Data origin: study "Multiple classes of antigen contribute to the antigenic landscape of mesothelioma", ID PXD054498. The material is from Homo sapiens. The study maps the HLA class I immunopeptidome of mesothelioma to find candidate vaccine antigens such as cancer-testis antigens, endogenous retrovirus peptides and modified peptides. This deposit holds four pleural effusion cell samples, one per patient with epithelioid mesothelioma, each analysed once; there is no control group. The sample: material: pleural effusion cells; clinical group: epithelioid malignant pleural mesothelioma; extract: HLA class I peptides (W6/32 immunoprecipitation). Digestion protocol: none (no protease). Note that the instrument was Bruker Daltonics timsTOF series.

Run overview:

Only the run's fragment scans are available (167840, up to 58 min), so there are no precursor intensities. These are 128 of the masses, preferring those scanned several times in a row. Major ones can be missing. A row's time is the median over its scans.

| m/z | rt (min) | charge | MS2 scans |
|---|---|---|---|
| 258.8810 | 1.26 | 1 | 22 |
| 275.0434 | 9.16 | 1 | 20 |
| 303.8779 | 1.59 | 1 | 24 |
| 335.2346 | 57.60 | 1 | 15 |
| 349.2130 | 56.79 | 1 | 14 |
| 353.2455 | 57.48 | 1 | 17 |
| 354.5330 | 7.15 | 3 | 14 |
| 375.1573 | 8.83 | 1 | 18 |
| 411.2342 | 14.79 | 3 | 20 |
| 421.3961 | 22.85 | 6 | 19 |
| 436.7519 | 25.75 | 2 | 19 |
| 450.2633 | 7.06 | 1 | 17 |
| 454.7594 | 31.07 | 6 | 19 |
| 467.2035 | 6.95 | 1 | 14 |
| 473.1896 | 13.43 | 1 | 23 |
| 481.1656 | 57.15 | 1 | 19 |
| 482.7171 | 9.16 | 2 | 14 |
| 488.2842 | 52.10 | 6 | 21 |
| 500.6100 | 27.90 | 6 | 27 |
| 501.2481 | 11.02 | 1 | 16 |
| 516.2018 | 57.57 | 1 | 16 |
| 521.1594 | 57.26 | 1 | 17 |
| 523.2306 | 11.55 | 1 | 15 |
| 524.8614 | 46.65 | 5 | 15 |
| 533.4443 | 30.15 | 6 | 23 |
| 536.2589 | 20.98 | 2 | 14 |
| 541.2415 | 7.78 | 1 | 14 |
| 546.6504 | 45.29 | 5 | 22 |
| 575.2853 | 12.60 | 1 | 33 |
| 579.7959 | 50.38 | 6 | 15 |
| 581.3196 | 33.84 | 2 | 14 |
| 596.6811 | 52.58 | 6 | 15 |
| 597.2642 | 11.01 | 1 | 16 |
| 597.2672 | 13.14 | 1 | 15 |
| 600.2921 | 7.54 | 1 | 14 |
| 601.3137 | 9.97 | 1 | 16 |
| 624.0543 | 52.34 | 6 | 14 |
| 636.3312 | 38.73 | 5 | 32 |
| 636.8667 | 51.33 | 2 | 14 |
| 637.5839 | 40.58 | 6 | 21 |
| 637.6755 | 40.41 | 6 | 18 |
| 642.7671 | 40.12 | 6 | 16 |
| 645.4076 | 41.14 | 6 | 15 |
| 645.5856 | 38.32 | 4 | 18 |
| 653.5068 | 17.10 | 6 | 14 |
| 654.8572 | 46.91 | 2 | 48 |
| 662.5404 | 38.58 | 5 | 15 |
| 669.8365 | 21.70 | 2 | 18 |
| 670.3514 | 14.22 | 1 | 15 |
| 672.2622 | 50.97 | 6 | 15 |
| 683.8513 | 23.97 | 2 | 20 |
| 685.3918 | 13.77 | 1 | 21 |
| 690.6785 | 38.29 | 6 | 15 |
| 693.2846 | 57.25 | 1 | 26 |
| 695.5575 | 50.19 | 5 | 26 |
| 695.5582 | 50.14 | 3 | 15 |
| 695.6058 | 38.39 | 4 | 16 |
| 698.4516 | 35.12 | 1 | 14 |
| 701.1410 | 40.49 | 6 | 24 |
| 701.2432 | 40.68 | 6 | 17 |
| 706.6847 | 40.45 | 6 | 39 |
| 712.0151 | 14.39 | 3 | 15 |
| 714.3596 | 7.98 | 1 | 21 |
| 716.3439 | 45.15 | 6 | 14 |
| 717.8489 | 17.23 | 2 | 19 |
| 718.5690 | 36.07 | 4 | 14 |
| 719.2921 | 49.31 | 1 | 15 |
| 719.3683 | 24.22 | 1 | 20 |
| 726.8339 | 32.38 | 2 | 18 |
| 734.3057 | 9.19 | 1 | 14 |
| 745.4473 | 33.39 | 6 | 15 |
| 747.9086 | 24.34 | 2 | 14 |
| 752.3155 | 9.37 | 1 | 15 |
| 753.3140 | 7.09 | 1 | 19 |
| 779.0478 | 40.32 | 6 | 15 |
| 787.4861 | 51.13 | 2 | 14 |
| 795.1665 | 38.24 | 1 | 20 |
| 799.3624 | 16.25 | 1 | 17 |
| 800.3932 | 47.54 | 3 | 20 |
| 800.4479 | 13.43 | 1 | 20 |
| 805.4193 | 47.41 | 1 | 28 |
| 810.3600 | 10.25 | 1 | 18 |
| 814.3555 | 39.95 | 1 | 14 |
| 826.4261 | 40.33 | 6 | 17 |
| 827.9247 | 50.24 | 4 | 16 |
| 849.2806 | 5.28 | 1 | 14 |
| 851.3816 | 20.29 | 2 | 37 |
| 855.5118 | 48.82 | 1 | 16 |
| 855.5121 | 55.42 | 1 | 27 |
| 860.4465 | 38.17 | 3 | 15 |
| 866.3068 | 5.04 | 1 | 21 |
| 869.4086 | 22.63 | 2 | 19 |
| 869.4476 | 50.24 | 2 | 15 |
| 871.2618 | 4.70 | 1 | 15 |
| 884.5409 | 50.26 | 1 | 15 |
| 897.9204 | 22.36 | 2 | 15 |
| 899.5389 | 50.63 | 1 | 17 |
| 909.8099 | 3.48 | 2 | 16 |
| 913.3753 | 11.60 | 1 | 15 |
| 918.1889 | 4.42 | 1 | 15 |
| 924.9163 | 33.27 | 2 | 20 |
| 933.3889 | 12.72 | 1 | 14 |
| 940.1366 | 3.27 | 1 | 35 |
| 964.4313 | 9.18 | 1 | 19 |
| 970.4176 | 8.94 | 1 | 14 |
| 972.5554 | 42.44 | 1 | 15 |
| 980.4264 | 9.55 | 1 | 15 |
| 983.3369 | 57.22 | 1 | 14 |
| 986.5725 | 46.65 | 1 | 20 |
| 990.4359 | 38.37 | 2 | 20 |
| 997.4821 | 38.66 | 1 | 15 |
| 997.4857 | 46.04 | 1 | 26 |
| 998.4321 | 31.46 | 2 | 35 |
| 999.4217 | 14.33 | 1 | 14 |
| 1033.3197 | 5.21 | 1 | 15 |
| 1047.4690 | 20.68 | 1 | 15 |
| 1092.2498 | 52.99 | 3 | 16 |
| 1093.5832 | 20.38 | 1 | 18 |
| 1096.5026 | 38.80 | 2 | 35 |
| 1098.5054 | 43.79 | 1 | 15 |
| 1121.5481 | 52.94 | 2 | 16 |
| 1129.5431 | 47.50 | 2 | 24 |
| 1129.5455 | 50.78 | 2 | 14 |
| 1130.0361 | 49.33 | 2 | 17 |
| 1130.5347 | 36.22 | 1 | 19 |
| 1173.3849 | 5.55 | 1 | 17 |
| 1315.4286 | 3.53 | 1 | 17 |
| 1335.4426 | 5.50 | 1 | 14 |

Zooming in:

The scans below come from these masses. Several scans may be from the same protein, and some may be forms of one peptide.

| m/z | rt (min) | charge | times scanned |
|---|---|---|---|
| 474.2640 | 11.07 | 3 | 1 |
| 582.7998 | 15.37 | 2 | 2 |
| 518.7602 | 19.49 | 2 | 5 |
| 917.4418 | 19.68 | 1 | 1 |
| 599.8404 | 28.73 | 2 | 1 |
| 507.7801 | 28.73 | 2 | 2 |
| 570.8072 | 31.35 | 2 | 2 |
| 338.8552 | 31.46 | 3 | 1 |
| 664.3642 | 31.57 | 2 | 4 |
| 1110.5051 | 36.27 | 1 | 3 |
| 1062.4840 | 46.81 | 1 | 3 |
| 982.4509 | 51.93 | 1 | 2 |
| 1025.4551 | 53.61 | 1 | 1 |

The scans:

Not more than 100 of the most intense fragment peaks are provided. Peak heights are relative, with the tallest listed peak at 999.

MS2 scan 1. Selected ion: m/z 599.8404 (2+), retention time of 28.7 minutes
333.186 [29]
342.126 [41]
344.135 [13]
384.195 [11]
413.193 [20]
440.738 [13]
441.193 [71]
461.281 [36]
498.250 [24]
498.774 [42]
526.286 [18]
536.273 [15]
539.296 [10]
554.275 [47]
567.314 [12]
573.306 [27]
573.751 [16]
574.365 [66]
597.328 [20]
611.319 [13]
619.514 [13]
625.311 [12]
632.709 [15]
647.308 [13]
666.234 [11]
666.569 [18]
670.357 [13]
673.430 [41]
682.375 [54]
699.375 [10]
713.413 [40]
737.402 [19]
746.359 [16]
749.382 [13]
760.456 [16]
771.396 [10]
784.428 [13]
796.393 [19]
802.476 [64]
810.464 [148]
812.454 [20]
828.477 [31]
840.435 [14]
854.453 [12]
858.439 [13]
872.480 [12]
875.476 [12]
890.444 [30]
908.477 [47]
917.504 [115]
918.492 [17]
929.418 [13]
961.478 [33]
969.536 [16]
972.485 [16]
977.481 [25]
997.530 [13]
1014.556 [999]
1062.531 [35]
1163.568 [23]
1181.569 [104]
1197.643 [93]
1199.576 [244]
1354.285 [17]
First choice: AIPDEVIKKW, confident, 99%
Fragment assignments:
333.186,y2
342.126,int PDE
344.135,int DEV
441.193,int PDEV
461.281,y3
498.774,y8-H2O²⁺
554.275,int PDEVI
574.365,y4
625.311,b6
673.430,y5
682.375,int PDEVIK
802.476,y6
917.504,y7
918.492,y7 iso1
997.530,y8-NH3
1014.556,y8

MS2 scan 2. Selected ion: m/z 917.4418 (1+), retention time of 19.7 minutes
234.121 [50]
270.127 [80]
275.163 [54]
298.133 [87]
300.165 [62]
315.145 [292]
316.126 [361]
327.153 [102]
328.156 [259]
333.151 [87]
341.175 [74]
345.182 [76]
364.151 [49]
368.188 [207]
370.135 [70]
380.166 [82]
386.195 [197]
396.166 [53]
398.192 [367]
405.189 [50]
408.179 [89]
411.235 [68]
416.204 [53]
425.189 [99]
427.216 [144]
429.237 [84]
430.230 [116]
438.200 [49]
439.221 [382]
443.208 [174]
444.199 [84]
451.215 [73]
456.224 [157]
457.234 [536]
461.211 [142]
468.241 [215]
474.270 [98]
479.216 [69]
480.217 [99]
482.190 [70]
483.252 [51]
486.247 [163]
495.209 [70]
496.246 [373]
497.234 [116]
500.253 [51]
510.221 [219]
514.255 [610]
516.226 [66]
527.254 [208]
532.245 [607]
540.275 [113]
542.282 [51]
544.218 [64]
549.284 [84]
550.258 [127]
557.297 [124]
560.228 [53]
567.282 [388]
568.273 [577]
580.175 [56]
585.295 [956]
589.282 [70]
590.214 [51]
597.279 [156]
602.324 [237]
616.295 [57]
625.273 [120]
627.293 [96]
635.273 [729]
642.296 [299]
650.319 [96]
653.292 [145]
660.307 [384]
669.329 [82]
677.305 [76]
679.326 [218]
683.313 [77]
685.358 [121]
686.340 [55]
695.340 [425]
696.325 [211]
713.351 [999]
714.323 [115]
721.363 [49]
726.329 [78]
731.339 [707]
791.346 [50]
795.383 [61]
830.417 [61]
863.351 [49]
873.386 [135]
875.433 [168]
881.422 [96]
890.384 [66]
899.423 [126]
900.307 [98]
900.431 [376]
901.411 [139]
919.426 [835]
First choice: SAVQAQAGW, confident, 98%
Fragment assignments:
315.145,y3-H2O
328.156,int QAQ
333.151,y3
368.188,b4-H2O
386.195,b4
429.237,a5
439.221,b5-H2O
457.234,b5
461.211,y4
532.245,y5
557.297,a6
567.282,b6-H2O
568.273,b6-NH3
585.295,b6
660.307,y6
685.358,a8
695.340,b8-H2O
696.325,b8-NH3
713.351,b8
830.417,y8
899.423,precursor-H2O
900.431,precursor-NH3

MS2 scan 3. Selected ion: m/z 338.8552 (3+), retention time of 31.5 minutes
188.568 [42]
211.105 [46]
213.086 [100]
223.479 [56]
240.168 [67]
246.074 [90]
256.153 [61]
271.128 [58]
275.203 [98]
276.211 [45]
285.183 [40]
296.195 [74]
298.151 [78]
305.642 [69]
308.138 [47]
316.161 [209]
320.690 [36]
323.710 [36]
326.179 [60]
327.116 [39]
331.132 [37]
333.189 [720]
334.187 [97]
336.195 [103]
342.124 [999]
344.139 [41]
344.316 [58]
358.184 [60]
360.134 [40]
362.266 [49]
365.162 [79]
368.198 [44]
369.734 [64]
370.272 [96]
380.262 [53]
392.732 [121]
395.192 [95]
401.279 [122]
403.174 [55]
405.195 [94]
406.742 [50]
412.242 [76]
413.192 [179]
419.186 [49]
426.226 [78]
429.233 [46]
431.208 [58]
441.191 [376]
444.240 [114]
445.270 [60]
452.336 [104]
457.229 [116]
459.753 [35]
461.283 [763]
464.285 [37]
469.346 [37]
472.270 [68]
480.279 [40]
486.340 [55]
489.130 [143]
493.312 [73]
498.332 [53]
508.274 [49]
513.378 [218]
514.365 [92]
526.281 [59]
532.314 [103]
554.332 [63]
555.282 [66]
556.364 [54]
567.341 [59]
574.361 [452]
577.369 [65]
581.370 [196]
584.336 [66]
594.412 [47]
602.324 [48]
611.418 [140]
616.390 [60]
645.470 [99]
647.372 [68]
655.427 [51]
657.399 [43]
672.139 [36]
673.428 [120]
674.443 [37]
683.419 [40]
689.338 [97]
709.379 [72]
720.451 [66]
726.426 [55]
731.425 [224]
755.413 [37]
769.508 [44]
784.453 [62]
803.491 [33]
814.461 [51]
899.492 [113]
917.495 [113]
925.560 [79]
Relative to scan 1, this peptide measures about 184.12 Da lighter. Shared peaks include scan 1's y2, y3, y4, y5 and y7. Shifted by that mass: that scan's b6 to 441.191 (b4 here).
First choice: PDEVIKKW, confident, 99%
Fragment assignments:
213.086,b2
316.161,y2-NH3
333.189,y2
334.187,y2 iso1
342.124,b3
344.139,int DEV
370.272,int IKK
392.732,y6-H2O²⁺
413.192,a4
441.191,b4
457.229,int DEVI
461.283,y3
469.346,int VIKK
574.361,y4
673.428,y5
674.443,y5 iso1
784.453,y6-H2O
899.492,y7-H2O
917.495,y7

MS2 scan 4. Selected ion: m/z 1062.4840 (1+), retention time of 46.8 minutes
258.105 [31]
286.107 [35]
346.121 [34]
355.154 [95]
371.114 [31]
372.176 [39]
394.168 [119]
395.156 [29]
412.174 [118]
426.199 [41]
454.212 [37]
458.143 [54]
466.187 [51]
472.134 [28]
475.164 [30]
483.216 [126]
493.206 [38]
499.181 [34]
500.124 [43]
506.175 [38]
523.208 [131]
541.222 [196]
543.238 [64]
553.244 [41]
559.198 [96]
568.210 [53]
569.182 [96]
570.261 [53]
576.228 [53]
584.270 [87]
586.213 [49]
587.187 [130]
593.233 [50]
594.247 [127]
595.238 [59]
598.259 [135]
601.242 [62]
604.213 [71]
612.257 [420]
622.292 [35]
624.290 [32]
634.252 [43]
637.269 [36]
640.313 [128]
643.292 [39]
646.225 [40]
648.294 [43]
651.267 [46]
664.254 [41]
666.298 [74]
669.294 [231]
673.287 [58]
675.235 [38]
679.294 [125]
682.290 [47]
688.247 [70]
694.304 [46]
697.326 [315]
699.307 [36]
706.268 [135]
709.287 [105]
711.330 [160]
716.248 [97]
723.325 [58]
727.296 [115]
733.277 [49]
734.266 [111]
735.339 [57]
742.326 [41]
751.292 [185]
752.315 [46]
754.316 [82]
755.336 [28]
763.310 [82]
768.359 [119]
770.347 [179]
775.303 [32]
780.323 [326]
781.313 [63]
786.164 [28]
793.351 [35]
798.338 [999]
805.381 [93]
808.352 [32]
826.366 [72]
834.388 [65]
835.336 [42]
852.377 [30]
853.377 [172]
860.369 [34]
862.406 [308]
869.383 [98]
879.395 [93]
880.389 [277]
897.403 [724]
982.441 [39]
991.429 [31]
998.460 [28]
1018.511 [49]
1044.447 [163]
First choice: AEGPQEWVF, confident, 99%
Fragment assignments:
258.105,b3
355.154,b4
412.174,int EGPQ
466.187,b5-NH3
483.216,b5
584.270,a6
594.247,b6-H2O
595.238,b6-NH3
612.257,b6
640.313,int PQEWV
770.347,a7
780.323,b7-H2O
781.313,b7-NH3
798.338,b7
805.381,y6
862.406,y7
879.395,b8-H2O
880.389,b8-NH3
897.403,b8
991.429,y8
1044.447,precursor-H2O

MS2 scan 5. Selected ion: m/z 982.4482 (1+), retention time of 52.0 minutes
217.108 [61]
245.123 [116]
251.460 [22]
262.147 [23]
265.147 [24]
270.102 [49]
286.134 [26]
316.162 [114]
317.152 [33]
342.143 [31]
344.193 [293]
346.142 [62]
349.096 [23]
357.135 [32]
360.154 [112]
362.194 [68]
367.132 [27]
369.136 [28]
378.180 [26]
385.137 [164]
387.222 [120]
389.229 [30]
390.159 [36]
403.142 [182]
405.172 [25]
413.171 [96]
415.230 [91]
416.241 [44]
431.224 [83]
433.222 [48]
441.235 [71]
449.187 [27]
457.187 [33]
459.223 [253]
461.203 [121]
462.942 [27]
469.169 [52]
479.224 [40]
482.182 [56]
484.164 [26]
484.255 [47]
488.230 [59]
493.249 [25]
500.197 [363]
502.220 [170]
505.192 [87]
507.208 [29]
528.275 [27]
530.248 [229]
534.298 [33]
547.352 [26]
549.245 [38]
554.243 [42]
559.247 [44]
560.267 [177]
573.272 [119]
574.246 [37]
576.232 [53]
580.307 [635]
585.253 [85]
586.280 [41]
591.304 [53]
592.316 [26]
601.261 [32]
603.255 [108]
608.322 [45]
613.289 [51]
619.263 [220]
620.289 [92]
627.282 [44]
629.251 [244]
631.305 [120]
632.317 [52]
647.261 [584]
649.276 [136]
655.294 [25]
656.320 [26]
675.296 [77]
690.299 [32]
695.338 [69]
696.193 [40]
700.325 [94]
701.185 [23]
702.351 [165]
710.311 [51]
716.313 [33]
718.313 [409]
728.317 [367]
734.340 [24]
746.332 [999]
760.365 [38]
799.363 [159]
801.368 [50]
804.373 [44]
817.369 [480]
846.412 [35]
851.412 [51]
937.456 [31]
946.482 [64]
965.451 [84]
First choice: DATDPFVAF, confident, 99%
Fragment assignments:
245.123,int PF
344.193,int PFV
360.154,int DPF
385.137,b4-H2O
403.142,b4
415.230,int PFVA
416.241,int PFVA iso1
459.223,int DPFV
461.203,int TDPF
482.182,b5-H2O
500.197,b5
580.307,y5
619.263,a6
629.251,b6-H2O
647.261,b6
695.338,y6
728.317,b7-H2O
746.332,b7
799.363,b8-H2O
817.369,b8

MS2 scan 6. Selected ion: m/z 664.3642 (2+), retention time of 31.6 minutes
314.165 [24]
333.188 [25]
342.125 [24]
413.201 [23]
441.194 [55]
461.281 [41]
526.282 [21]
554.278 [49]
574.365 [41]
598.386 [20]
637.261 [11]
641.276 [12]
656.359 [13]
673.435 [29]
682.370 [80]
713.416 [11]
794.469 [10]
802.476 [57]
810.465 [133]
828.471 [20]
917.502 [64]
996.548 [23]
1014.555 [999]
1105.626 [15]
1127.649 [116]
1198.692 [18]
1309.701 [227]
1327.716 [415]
Compared with scan 1, this peptide measures about 129.05 Da heavier. Shared peaks include scan 1's y2, y3, y4, y5, y6, y7 and y8.
First choice: EAIPDEVIKKW, confident, 99%
Fragment assignments:
314.165,b3
333.188,y2
342.125,int PDE
441.194,int PDEV
461.281,y3
554.278,int PDEVI
574.365,y4
673.435,y5
682.370,int PDEVIK
802.476,y6
917.502,y7
996.548,y8-H2O
1014.555,y8
1105.626,b10-H2O
1127.649,y9
1198.692,y10
1327.716,precursor

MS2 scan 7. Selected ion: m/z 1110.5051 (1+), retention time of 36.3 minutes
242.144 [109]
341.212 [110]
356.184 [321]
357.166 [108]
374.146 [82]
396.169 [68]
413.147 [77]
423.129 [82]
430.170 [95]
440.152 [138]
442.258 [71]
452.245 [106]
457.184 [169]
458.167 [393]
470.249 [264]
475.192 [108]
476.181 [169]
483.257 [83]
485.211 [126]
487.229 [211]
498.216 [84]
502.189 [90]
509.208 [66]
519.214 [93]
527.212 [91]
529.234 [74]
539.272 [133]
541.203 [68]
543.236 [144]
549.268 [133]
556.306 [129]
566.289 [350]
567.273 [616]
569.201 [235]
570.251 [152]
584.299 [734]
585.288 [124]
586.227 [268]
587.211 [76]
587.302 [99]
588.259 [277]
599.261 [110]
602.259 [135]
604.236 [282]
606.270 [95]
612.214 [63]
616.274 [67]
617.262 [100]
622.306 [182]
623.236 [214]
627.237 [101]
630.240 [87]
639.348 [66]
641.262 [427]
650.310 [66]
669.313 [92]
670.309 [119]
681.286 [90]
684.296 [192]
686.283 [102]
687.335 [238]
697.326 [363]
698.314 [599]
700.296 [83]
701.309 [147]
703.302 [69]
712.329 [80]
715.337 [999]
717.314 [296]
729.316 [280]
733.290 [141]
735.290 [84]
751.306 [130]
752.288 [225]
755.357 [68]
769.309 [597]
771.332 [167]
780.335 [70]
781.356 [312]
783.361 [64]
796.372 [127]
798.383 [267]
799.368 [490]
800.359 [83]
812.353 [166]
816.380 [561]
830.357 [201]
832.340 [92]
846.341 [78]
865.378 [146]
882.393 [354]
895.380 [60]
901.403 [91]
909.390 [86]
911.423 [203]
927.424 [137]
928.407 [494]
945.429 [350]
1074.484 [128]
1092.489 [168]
First choice: EVIQNMTEF, confident, 99%
Fragment assignments:
242.144,int IQ
341.212,int VIQ
356.184,int IQN
374.146,int QNM
396.169,y3
442.258,a4
452.245,b4-H2O
470.249,b4
475.192,int QNMT
476.181,int NMTE
487.229,int IQNM
509.208,y4-H2O
527.212,y4
556.306,a5
566.289,b5-H2O
567.273,b5-NH3
584.299,b5
623.236,y5-H2O
641.262,y5
687.335,a6
697.326,b6-H2O
698.314,b6-NH3
715.337,b6
751.306,y6-H2O
752.288,y6-NH3
769.309,y6
798.383,b7-H2O
799.368,b7-NH3
800.359,b7-NH3 iso1
816.380,b7
865.378,y7-NH3
882.393,y7
927.424,b8-H2O
928.407,b8-NH3
945.429,b8
1092.489,precursor-H2O

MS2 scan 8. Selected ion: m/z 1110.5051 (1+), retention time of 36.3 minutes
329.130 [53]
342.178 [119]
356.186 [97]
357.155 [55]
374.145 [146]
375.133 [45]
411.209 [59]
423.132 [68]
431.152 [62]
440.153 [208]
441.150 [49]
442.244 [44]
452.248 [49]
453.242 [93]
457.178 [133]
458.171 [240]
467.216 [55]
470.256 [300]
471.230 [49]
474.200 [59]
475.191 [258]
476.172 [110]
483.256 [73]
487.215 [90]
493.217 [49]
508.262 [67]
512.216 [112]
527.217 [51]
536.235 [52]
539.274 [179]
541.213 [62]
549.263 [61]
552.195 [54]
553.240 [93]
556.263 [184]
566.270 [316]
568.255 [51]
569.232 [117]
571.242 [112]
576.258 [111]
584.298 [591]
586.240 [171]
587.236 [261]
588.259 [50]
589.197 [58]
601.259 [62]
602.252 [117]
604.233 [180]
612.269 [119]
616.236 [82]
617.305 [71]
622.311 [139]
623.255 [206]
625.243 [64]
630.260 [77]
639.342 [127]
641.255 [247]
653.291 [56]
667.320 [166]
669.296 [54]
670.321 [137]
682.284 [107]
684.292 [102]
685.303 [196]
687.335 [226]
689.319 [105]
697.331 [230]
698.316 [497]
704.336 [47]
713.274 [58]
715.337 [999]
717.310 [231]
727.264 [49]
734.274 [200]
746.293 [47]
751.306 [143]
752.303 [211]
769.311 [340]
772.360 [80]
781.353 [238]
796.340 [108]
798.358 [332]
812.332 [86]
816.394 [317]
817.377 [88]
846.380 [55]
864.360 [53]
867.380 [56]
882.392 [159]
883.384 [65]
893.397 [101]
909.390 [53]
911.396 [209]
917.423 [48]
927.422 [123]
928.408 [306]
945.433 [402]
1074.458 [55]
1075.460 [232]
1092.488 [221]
The same precursor as scan 7 and at about the same time. Recurring here: that scan's b5, b6, b7, b8, y4, y5, y6 and y7.
First choice: EVIQNMTEF, confident, 99%
Fragment assignments:
356.186,int IQN
374.145,int QNM
452.248,b4-H2O
470.256,b4
475.191,int QNMT
476.172,int NMTE
527.217,y4
584.298,b5
641.255,y5
687.335,a6
697.331,b6-H2O
698.316,b6-NH3
715.337,b6
751.306,y6-H2O
769.311,y6
816.394,b7
882.392,y7
883.384,y7 iso1
917.423,a8
927.422,b8-H2O
928.408,b8-NH3
945.433,b8
1092.488,precursor-H2O

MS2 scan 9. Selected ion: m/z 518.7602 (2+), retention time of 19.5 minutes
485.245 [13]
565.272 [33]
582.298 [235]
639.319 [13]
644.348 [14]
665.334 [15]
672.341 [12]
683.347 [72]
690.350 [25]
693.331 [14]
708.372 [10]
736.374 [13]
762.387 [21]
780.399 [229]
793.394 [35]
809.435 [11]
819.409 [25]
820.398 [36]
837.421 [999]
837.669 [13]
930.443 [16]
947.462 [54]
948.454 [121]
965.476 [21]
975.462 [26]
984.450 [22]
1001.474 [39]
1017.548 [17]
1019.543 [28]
First choice: AQGPTPRYF, confident, 99%
Fragment assignments:
485.245,y3
565.272,y4-NH3
582.298,y4
665.334,y5-H2O
683.347,y5
708.372,b7
762.387,y6-H2O
780.399,y6
819.409,y7-H2O
820.398,y7-NH3
837.421,y7
947.462,y8-H2O
948.454,y8-NH3
965.476,y8

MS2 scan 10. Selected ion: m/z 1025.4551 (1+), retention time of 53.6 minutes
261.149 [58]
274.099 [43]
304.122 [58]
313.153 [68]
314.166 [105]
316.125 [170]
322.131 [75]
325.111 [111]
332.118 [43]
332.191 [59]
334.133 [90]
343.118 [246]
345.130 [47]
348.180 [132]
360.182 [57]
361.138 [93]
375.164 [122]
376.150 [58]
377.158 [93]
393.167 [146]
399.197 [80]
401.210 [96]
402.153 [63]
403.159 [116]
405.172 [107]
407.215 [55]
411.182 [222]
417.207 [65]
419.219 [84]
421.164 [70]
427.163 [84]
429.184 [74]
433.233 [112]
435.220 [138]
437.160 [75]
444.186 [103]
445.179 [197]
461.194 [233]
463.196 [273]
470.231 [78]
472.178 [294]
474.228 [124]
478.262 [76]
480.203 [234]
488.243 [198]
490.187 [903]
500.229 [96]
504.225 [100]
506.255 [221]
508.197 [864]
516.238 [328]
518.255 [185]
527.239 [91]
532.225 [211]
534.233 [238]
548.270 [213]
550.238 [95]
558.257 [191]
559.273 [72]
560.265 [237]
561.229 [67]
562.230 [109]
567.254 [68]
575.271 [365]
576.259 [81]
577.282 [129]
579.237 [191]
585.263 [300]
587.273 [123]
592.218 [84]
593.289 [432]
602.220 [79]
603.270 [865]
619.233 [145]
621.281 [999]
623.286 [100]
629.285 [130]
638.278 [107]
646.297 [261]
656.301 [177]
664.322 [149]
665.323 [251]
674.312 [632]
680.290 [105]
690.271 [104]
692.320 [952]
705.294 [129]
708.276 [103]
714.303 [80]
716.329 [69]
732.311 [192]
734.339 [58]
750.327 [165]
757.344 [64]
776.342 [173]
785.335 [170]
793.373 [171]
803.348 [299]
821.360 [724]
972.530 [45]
First choice: DASSFLAEW, confident, 99%
Fragment assignments:
274.099,b3
304.122,int SSF-H2O
314.166,int LAE
316.125,y2-H2O
322.131,int SSF
332.191,int FLA
334.133,y2
343.118,b4-H2O
393.167,int ASSF
405.172,y3
419.219,int SFLA
435.220,int SSFL
480.203,a5
490.187,b5-H2O
508.197,b5
518.255,y4
593.289,a6
603.270,b6-H2O
621.281,b6
664.322,a7
665.323,y5
674.312,b7-H2O
692.320,b7
734.339,y6-H2O
793.373,a8
803.348,b8-H2O
821.360,b8

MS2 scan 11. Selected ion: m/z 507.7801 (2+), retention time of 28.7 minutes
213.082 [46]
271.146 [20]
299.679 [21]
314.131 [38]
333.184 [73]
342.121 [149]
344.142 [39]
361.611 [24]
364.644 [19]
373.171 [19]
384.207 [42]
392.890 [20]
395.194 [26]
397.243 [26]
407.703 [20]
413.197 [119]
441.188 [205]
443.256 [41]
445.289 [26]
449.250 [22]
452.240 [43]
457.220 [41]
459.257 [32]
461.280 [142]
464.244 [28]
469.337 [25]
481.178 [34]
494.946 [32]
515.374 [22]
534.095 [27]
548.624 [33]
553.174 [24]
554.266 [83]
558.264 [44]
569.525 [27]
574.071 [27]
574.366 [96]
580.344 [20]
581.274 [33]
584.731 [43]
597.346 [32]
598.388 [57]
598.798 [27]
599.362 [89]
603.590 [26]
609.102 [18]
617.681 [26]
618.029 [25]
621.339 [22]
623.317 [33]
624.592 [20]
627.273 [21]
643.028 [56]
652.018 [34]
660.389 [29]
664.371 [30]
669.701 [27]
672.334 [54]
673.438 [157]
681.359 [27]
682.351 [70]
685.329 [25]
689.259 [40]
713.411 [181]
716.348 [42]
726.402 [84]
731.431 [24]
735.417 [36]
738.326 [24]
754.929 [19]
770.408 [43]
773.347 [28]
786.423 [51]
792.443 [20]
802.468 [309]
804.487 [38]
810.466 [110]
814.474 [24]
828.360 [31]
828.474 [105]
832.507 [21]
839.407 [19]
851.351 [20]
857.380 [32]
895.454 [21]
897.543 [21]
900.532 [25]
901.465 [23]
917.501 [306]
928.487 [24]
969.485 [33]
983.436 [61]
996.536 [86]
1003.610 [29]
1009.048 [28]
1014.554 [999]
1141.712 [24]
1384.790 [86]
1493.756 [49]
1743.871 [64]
The same neutral mass as scan 3, at another charge, but 3 min earlier. The peaks in common include that scan's b2, b3, b4, y2, y3, y4, y5 and y7.
First choice: PDEVIKKW, confident, 99%
Fragment assignments:
213.082,b2
314.131,a3
333.184,y2
342.121,b3
344.142,int DEV
413.197,a4
441.188,b4
457.220,int DEVI
459.257,y7²⁺
461.280,y3
469.337,int VIKK
554.266,b5
574.366,y4
664.371,b6-H2O
673.438,y5
682.351,b6
792.443,b7-H2O
802.468,y6
810.466,b7
917.501,y7
1014.554,precursor

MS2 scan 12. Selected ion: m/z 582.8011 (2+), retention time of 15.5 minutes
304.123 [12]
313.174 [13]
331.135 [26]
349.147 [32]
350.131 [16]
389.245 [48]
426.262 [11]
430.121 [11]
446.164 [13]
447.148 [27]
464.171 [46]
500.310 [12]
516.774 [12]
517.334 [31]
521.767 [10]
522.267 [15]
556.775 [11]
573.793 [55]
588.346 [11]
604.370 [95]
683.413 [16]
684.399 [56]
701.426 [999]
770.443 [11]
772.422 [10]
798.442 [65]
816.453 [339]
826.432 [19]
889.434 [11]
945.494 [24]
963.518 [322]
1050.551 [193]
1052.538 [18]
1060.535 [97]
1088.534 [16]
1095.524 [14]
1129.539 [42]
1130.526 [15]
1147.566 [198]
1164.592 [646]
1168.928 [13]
First choice: NSFDPSKITR, confident, 99%
Fragment assignments:
331.135,b3-H2O
349.147,b3
350.131,int SFD
389.245,y3
426.262,int PSKI
446.164,b4-H2O
447.148,b4-NH3
464.171,b4
500.310,y4-NH3
516.774,y9-H2O²⁺
517.334,y4
573.793,precursor-H2O²⁺
604.370,y5
683.413,y6-H2O
684.399,y6-NH3
701.426,y6
798.442,y7-H2O
816.453,y7
889.434,b8
945.494,y8-H2O
963.518,y8
1050.551,y9
1164.592,precursor

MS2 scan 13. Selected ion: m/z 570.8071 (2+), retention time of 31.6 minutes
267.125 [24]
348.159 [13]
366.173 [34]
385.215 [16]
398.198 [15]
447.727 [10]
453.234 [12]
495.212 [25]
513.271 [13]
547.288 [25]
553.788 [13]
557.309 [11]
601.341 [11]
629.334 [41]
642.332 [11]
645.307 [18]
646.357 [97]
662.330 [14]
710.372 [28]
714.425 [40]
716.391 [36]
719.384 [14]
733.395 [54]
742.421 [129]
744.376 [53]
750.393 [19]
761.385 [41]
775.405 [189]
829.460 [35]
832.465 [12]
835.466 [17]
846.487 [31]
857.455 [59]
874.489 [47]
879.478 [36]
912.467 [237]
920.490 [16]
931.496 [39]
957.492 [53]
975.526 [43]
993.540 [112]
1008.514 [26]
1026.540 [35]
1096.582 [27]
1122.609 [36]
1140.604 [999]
First choice: DIRNLYVTF, confident, 98%
Fragment assignments:
267.125,y2
385.215,b3
447.727,y7-H2O²⁺
513.271,y8²⁺
547.288,int RNLY
642.332,y5
775.405,b6
857.455,b7-NH3
874.489,b7
912.467,y7
957.492,b8-H2O
975.526,b8
1008.514,y8-NH3
1140.604,precursor

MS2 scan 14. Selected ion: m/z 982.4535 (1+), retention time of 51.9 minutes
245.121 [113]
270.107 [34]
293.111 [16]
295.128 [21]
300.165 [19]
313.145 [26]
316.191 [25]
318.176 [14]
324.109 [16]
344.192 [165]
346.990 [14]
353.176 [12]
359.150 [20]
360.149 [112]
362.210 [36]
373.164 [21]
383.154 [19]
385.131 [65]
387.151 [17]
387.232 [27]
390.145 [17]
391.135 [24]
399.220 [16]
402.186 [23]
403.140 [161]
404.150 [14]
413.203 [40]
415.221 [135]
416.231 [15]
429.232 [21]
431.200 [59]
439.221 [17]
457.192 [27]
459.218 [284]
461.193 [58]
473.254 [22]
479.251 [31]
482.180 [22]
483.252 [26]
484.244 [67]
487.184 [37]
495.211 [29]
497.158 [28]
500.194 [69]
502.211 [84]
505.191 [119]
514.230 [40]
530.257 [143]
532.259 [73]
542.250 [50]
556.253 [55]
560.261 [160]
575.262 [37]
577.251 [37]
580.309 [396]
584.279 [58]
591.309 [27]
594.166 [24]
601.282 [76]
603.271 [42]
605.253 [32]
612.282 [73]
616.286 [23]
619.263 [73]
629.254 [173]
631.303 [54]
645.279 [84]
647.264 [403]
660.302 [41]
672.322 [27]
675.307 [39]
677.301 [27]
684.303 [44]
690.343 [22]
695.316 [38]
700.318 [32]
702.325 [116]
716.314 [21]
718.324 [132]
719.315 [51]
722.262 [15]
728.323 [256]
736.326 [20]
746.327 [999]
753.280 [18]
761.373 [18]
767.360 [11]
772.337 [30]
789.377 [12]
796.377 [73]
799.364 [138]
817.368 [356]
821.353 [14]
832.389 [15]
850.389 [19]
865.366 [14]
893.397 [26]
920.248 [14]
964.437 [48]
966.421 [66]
The same precursor as scan 5 and at about the same time. Recurring here: that scan's b4, b5, b6, b7, b8 and y5.
First choice: DATDPFVAF, confident, 99%
Fragment assignments:
245.121,int PF
318.176,y3-H2O
344.192,int PFV
360.149,int DPF
385.131,b4-H2O
403.140,b4
404.150,b4 iso1
459.218,int DPFV
461.193,int TDPF
482.180,b5-H2O
483.252,y4
500.194,b5
580.309,y5
619.263,a6
629.254,b6-H2O
647.264,b6
695.316,y6
718.324,a7
719.315,a7 iso1
728.323,b7-H2O
746.327,b7
789.377,a8
796.377,y7
799.364,b8-H2O
817.368,b8
964.437,precursor-H2O

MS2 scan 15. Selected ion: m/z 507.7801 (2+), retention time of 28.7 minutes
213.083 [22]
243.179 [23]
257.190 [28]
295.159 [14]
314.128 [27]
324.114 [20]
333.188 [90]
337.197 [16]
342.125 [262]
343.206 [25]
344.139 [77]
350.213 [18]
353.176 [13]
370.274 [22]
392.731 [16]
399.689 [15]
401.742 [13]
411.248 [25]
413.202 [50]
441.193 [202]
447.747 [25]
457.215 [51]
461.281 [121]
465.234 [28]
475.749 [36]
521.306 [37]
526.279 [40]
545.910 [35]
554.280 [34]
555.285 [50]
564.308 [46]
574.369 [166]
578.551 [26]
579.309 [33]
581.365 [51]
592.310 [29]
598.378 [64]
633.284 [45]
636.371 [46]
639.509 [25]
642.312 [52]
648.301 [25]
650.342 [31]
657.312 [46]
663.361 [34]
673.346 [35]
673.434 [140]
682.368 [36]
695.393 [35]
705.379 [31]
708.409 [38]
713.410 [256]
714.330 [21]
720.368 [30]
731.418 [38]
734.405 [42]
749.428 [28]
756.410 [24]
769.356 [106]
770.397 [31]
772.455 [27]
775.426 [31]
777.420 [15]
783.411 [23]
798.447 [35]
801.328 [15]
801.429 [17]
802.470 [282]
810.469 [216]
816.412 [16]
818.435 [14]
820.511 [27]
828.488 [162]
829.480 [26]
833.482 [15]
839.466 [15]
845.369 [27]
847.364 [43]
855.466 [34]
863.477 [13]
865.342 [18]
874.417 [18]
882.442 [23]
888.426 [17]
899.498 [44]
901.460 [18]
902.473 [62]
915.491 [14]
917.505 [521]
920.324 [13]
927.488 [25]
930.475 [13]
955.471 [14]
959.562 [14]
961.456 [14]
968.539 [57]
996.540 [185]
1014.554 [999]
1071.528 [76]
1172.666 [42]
The same precursor as scan 11 and at about the same time. Recurring here: scan 11's b5, b7, y2, y3, y4, y5, y6 and y7.
First choice: PDEVIKKW, confident, 99%
Fragment assignments:
213.083,b2
314.128,a3
324.114,b3-H2O
333.188,y2
342.125,b3
344.139,int DEV
370.274,int IKK
392.731,y6-H2O²⁺
401.742,y6²⁺
413.202,a4
441.193,b4
461.281,y3
526.279,a5
554.280,b5
574.369,y4
673.434,y5
682.368,b6
802.470,y6
810.469,b7
899.498,y7-H2O
917.505,y7
1014.554,precursor

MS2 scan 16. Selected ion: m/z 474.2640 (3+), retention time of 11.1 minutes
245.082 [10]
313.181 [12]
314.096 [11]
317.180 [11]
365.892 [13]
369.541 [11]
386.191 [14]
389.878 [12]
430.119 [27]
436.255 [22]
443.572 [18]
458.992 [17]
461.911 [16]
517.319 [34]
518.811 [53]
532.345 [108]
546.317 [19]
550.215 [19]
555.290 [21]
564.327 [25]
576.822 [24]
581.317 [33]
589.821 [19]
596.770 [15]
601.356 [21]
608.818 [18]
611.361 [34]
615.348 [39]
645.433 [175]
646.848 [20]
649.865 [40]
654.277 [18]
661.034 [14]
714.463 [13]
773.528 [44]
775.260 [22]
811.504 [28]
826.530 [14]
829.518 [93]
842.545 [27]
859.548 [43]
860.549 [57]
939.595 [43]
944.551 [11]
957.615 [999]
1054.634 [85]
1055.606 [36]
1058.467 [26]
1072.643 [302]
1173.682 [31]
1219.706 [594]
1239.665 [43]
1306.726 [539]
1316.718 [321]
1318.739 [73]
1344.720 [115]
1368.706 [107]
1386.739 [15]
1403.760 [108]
Against scan 12, this peptide measures about 256.18 Da heavier. Moved by the same mass: that scan's y3 to 645.433 (y5 here), y4 to 773.528 (y6 here), y5 to 860.549 (y7 here), y6 to 957.615 (y8 here), y7 to 1072.643 (y9 here).
First choice: NSFDPSKITRKK, confident, 99%
Fragment assignments:
313.181,int PSK
436.255,y11³⁺
532.345,y4
601.356,y10-H2O²⁺
645.433,y5
773.528,y6
842.545,y7-H2O
860.549,y7
939.595,y8-H2O
957.615,y8
1054.634,y9-H2O
1055.606,y9-NH3
1072.643,y9
1219.706,y10
1306.726,y11

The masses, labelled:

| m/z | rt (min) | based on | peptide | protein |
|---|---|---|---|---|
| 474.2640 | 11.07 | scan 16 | NSFDPSKITRKK | ITGB3BP |
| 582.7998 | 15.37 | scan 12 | NSFDPSKITR | ITGB3BP |
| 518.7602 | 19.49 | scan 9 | AQGPTPRYF | FADS1 |
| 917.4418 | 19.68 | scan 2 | SAVQAQAGW | FADS1 |
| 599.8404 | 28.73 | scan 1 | AIPDEVIKKW | IDE |
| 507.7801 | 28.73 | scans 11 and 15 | PDEVIKKW | IDE |
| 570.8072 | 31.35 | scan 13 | DIRNLYVTF | IDE |
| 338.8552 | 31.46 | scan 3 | PDEVIKKW | IDE |
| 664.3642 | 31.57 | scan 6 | EAIPDEVIKKW | IDE |
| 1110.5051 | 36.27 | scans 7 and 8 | EVIQNMTEF | IDE |
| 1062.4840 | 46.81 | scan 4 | AEGPQEWVF | IDE |
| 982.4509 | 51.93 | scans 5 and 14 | DATDPFVAF | FADS1 |
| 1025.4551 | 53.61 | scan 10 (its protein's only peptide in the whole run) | DASSFLAEW | SLC3A2 (rests on one peptide) |

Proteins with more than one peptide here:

- Scans 1, 3, 4, 6, 7, 8, 11, 13 and 15: 6 peptides of Insulin-degrading enzyme (IDE, P14735). These scans cover residues 309-317, 403-411, 503-513 and 990-998 of its 1019 residues.
- Scans 2, 5, 9 and 14: 3 peptides of Acyl-CoA (8-3)-desaturase (FADS1, O60427). These scans cover residues 12-20, 66-74 and 168-176 of its 444 residues.
- Scans 12 and 16: 2 peptides of Centromere protein R (ITGB3BP, Q13352). These scans cover residues 16-27 of its 177 residues.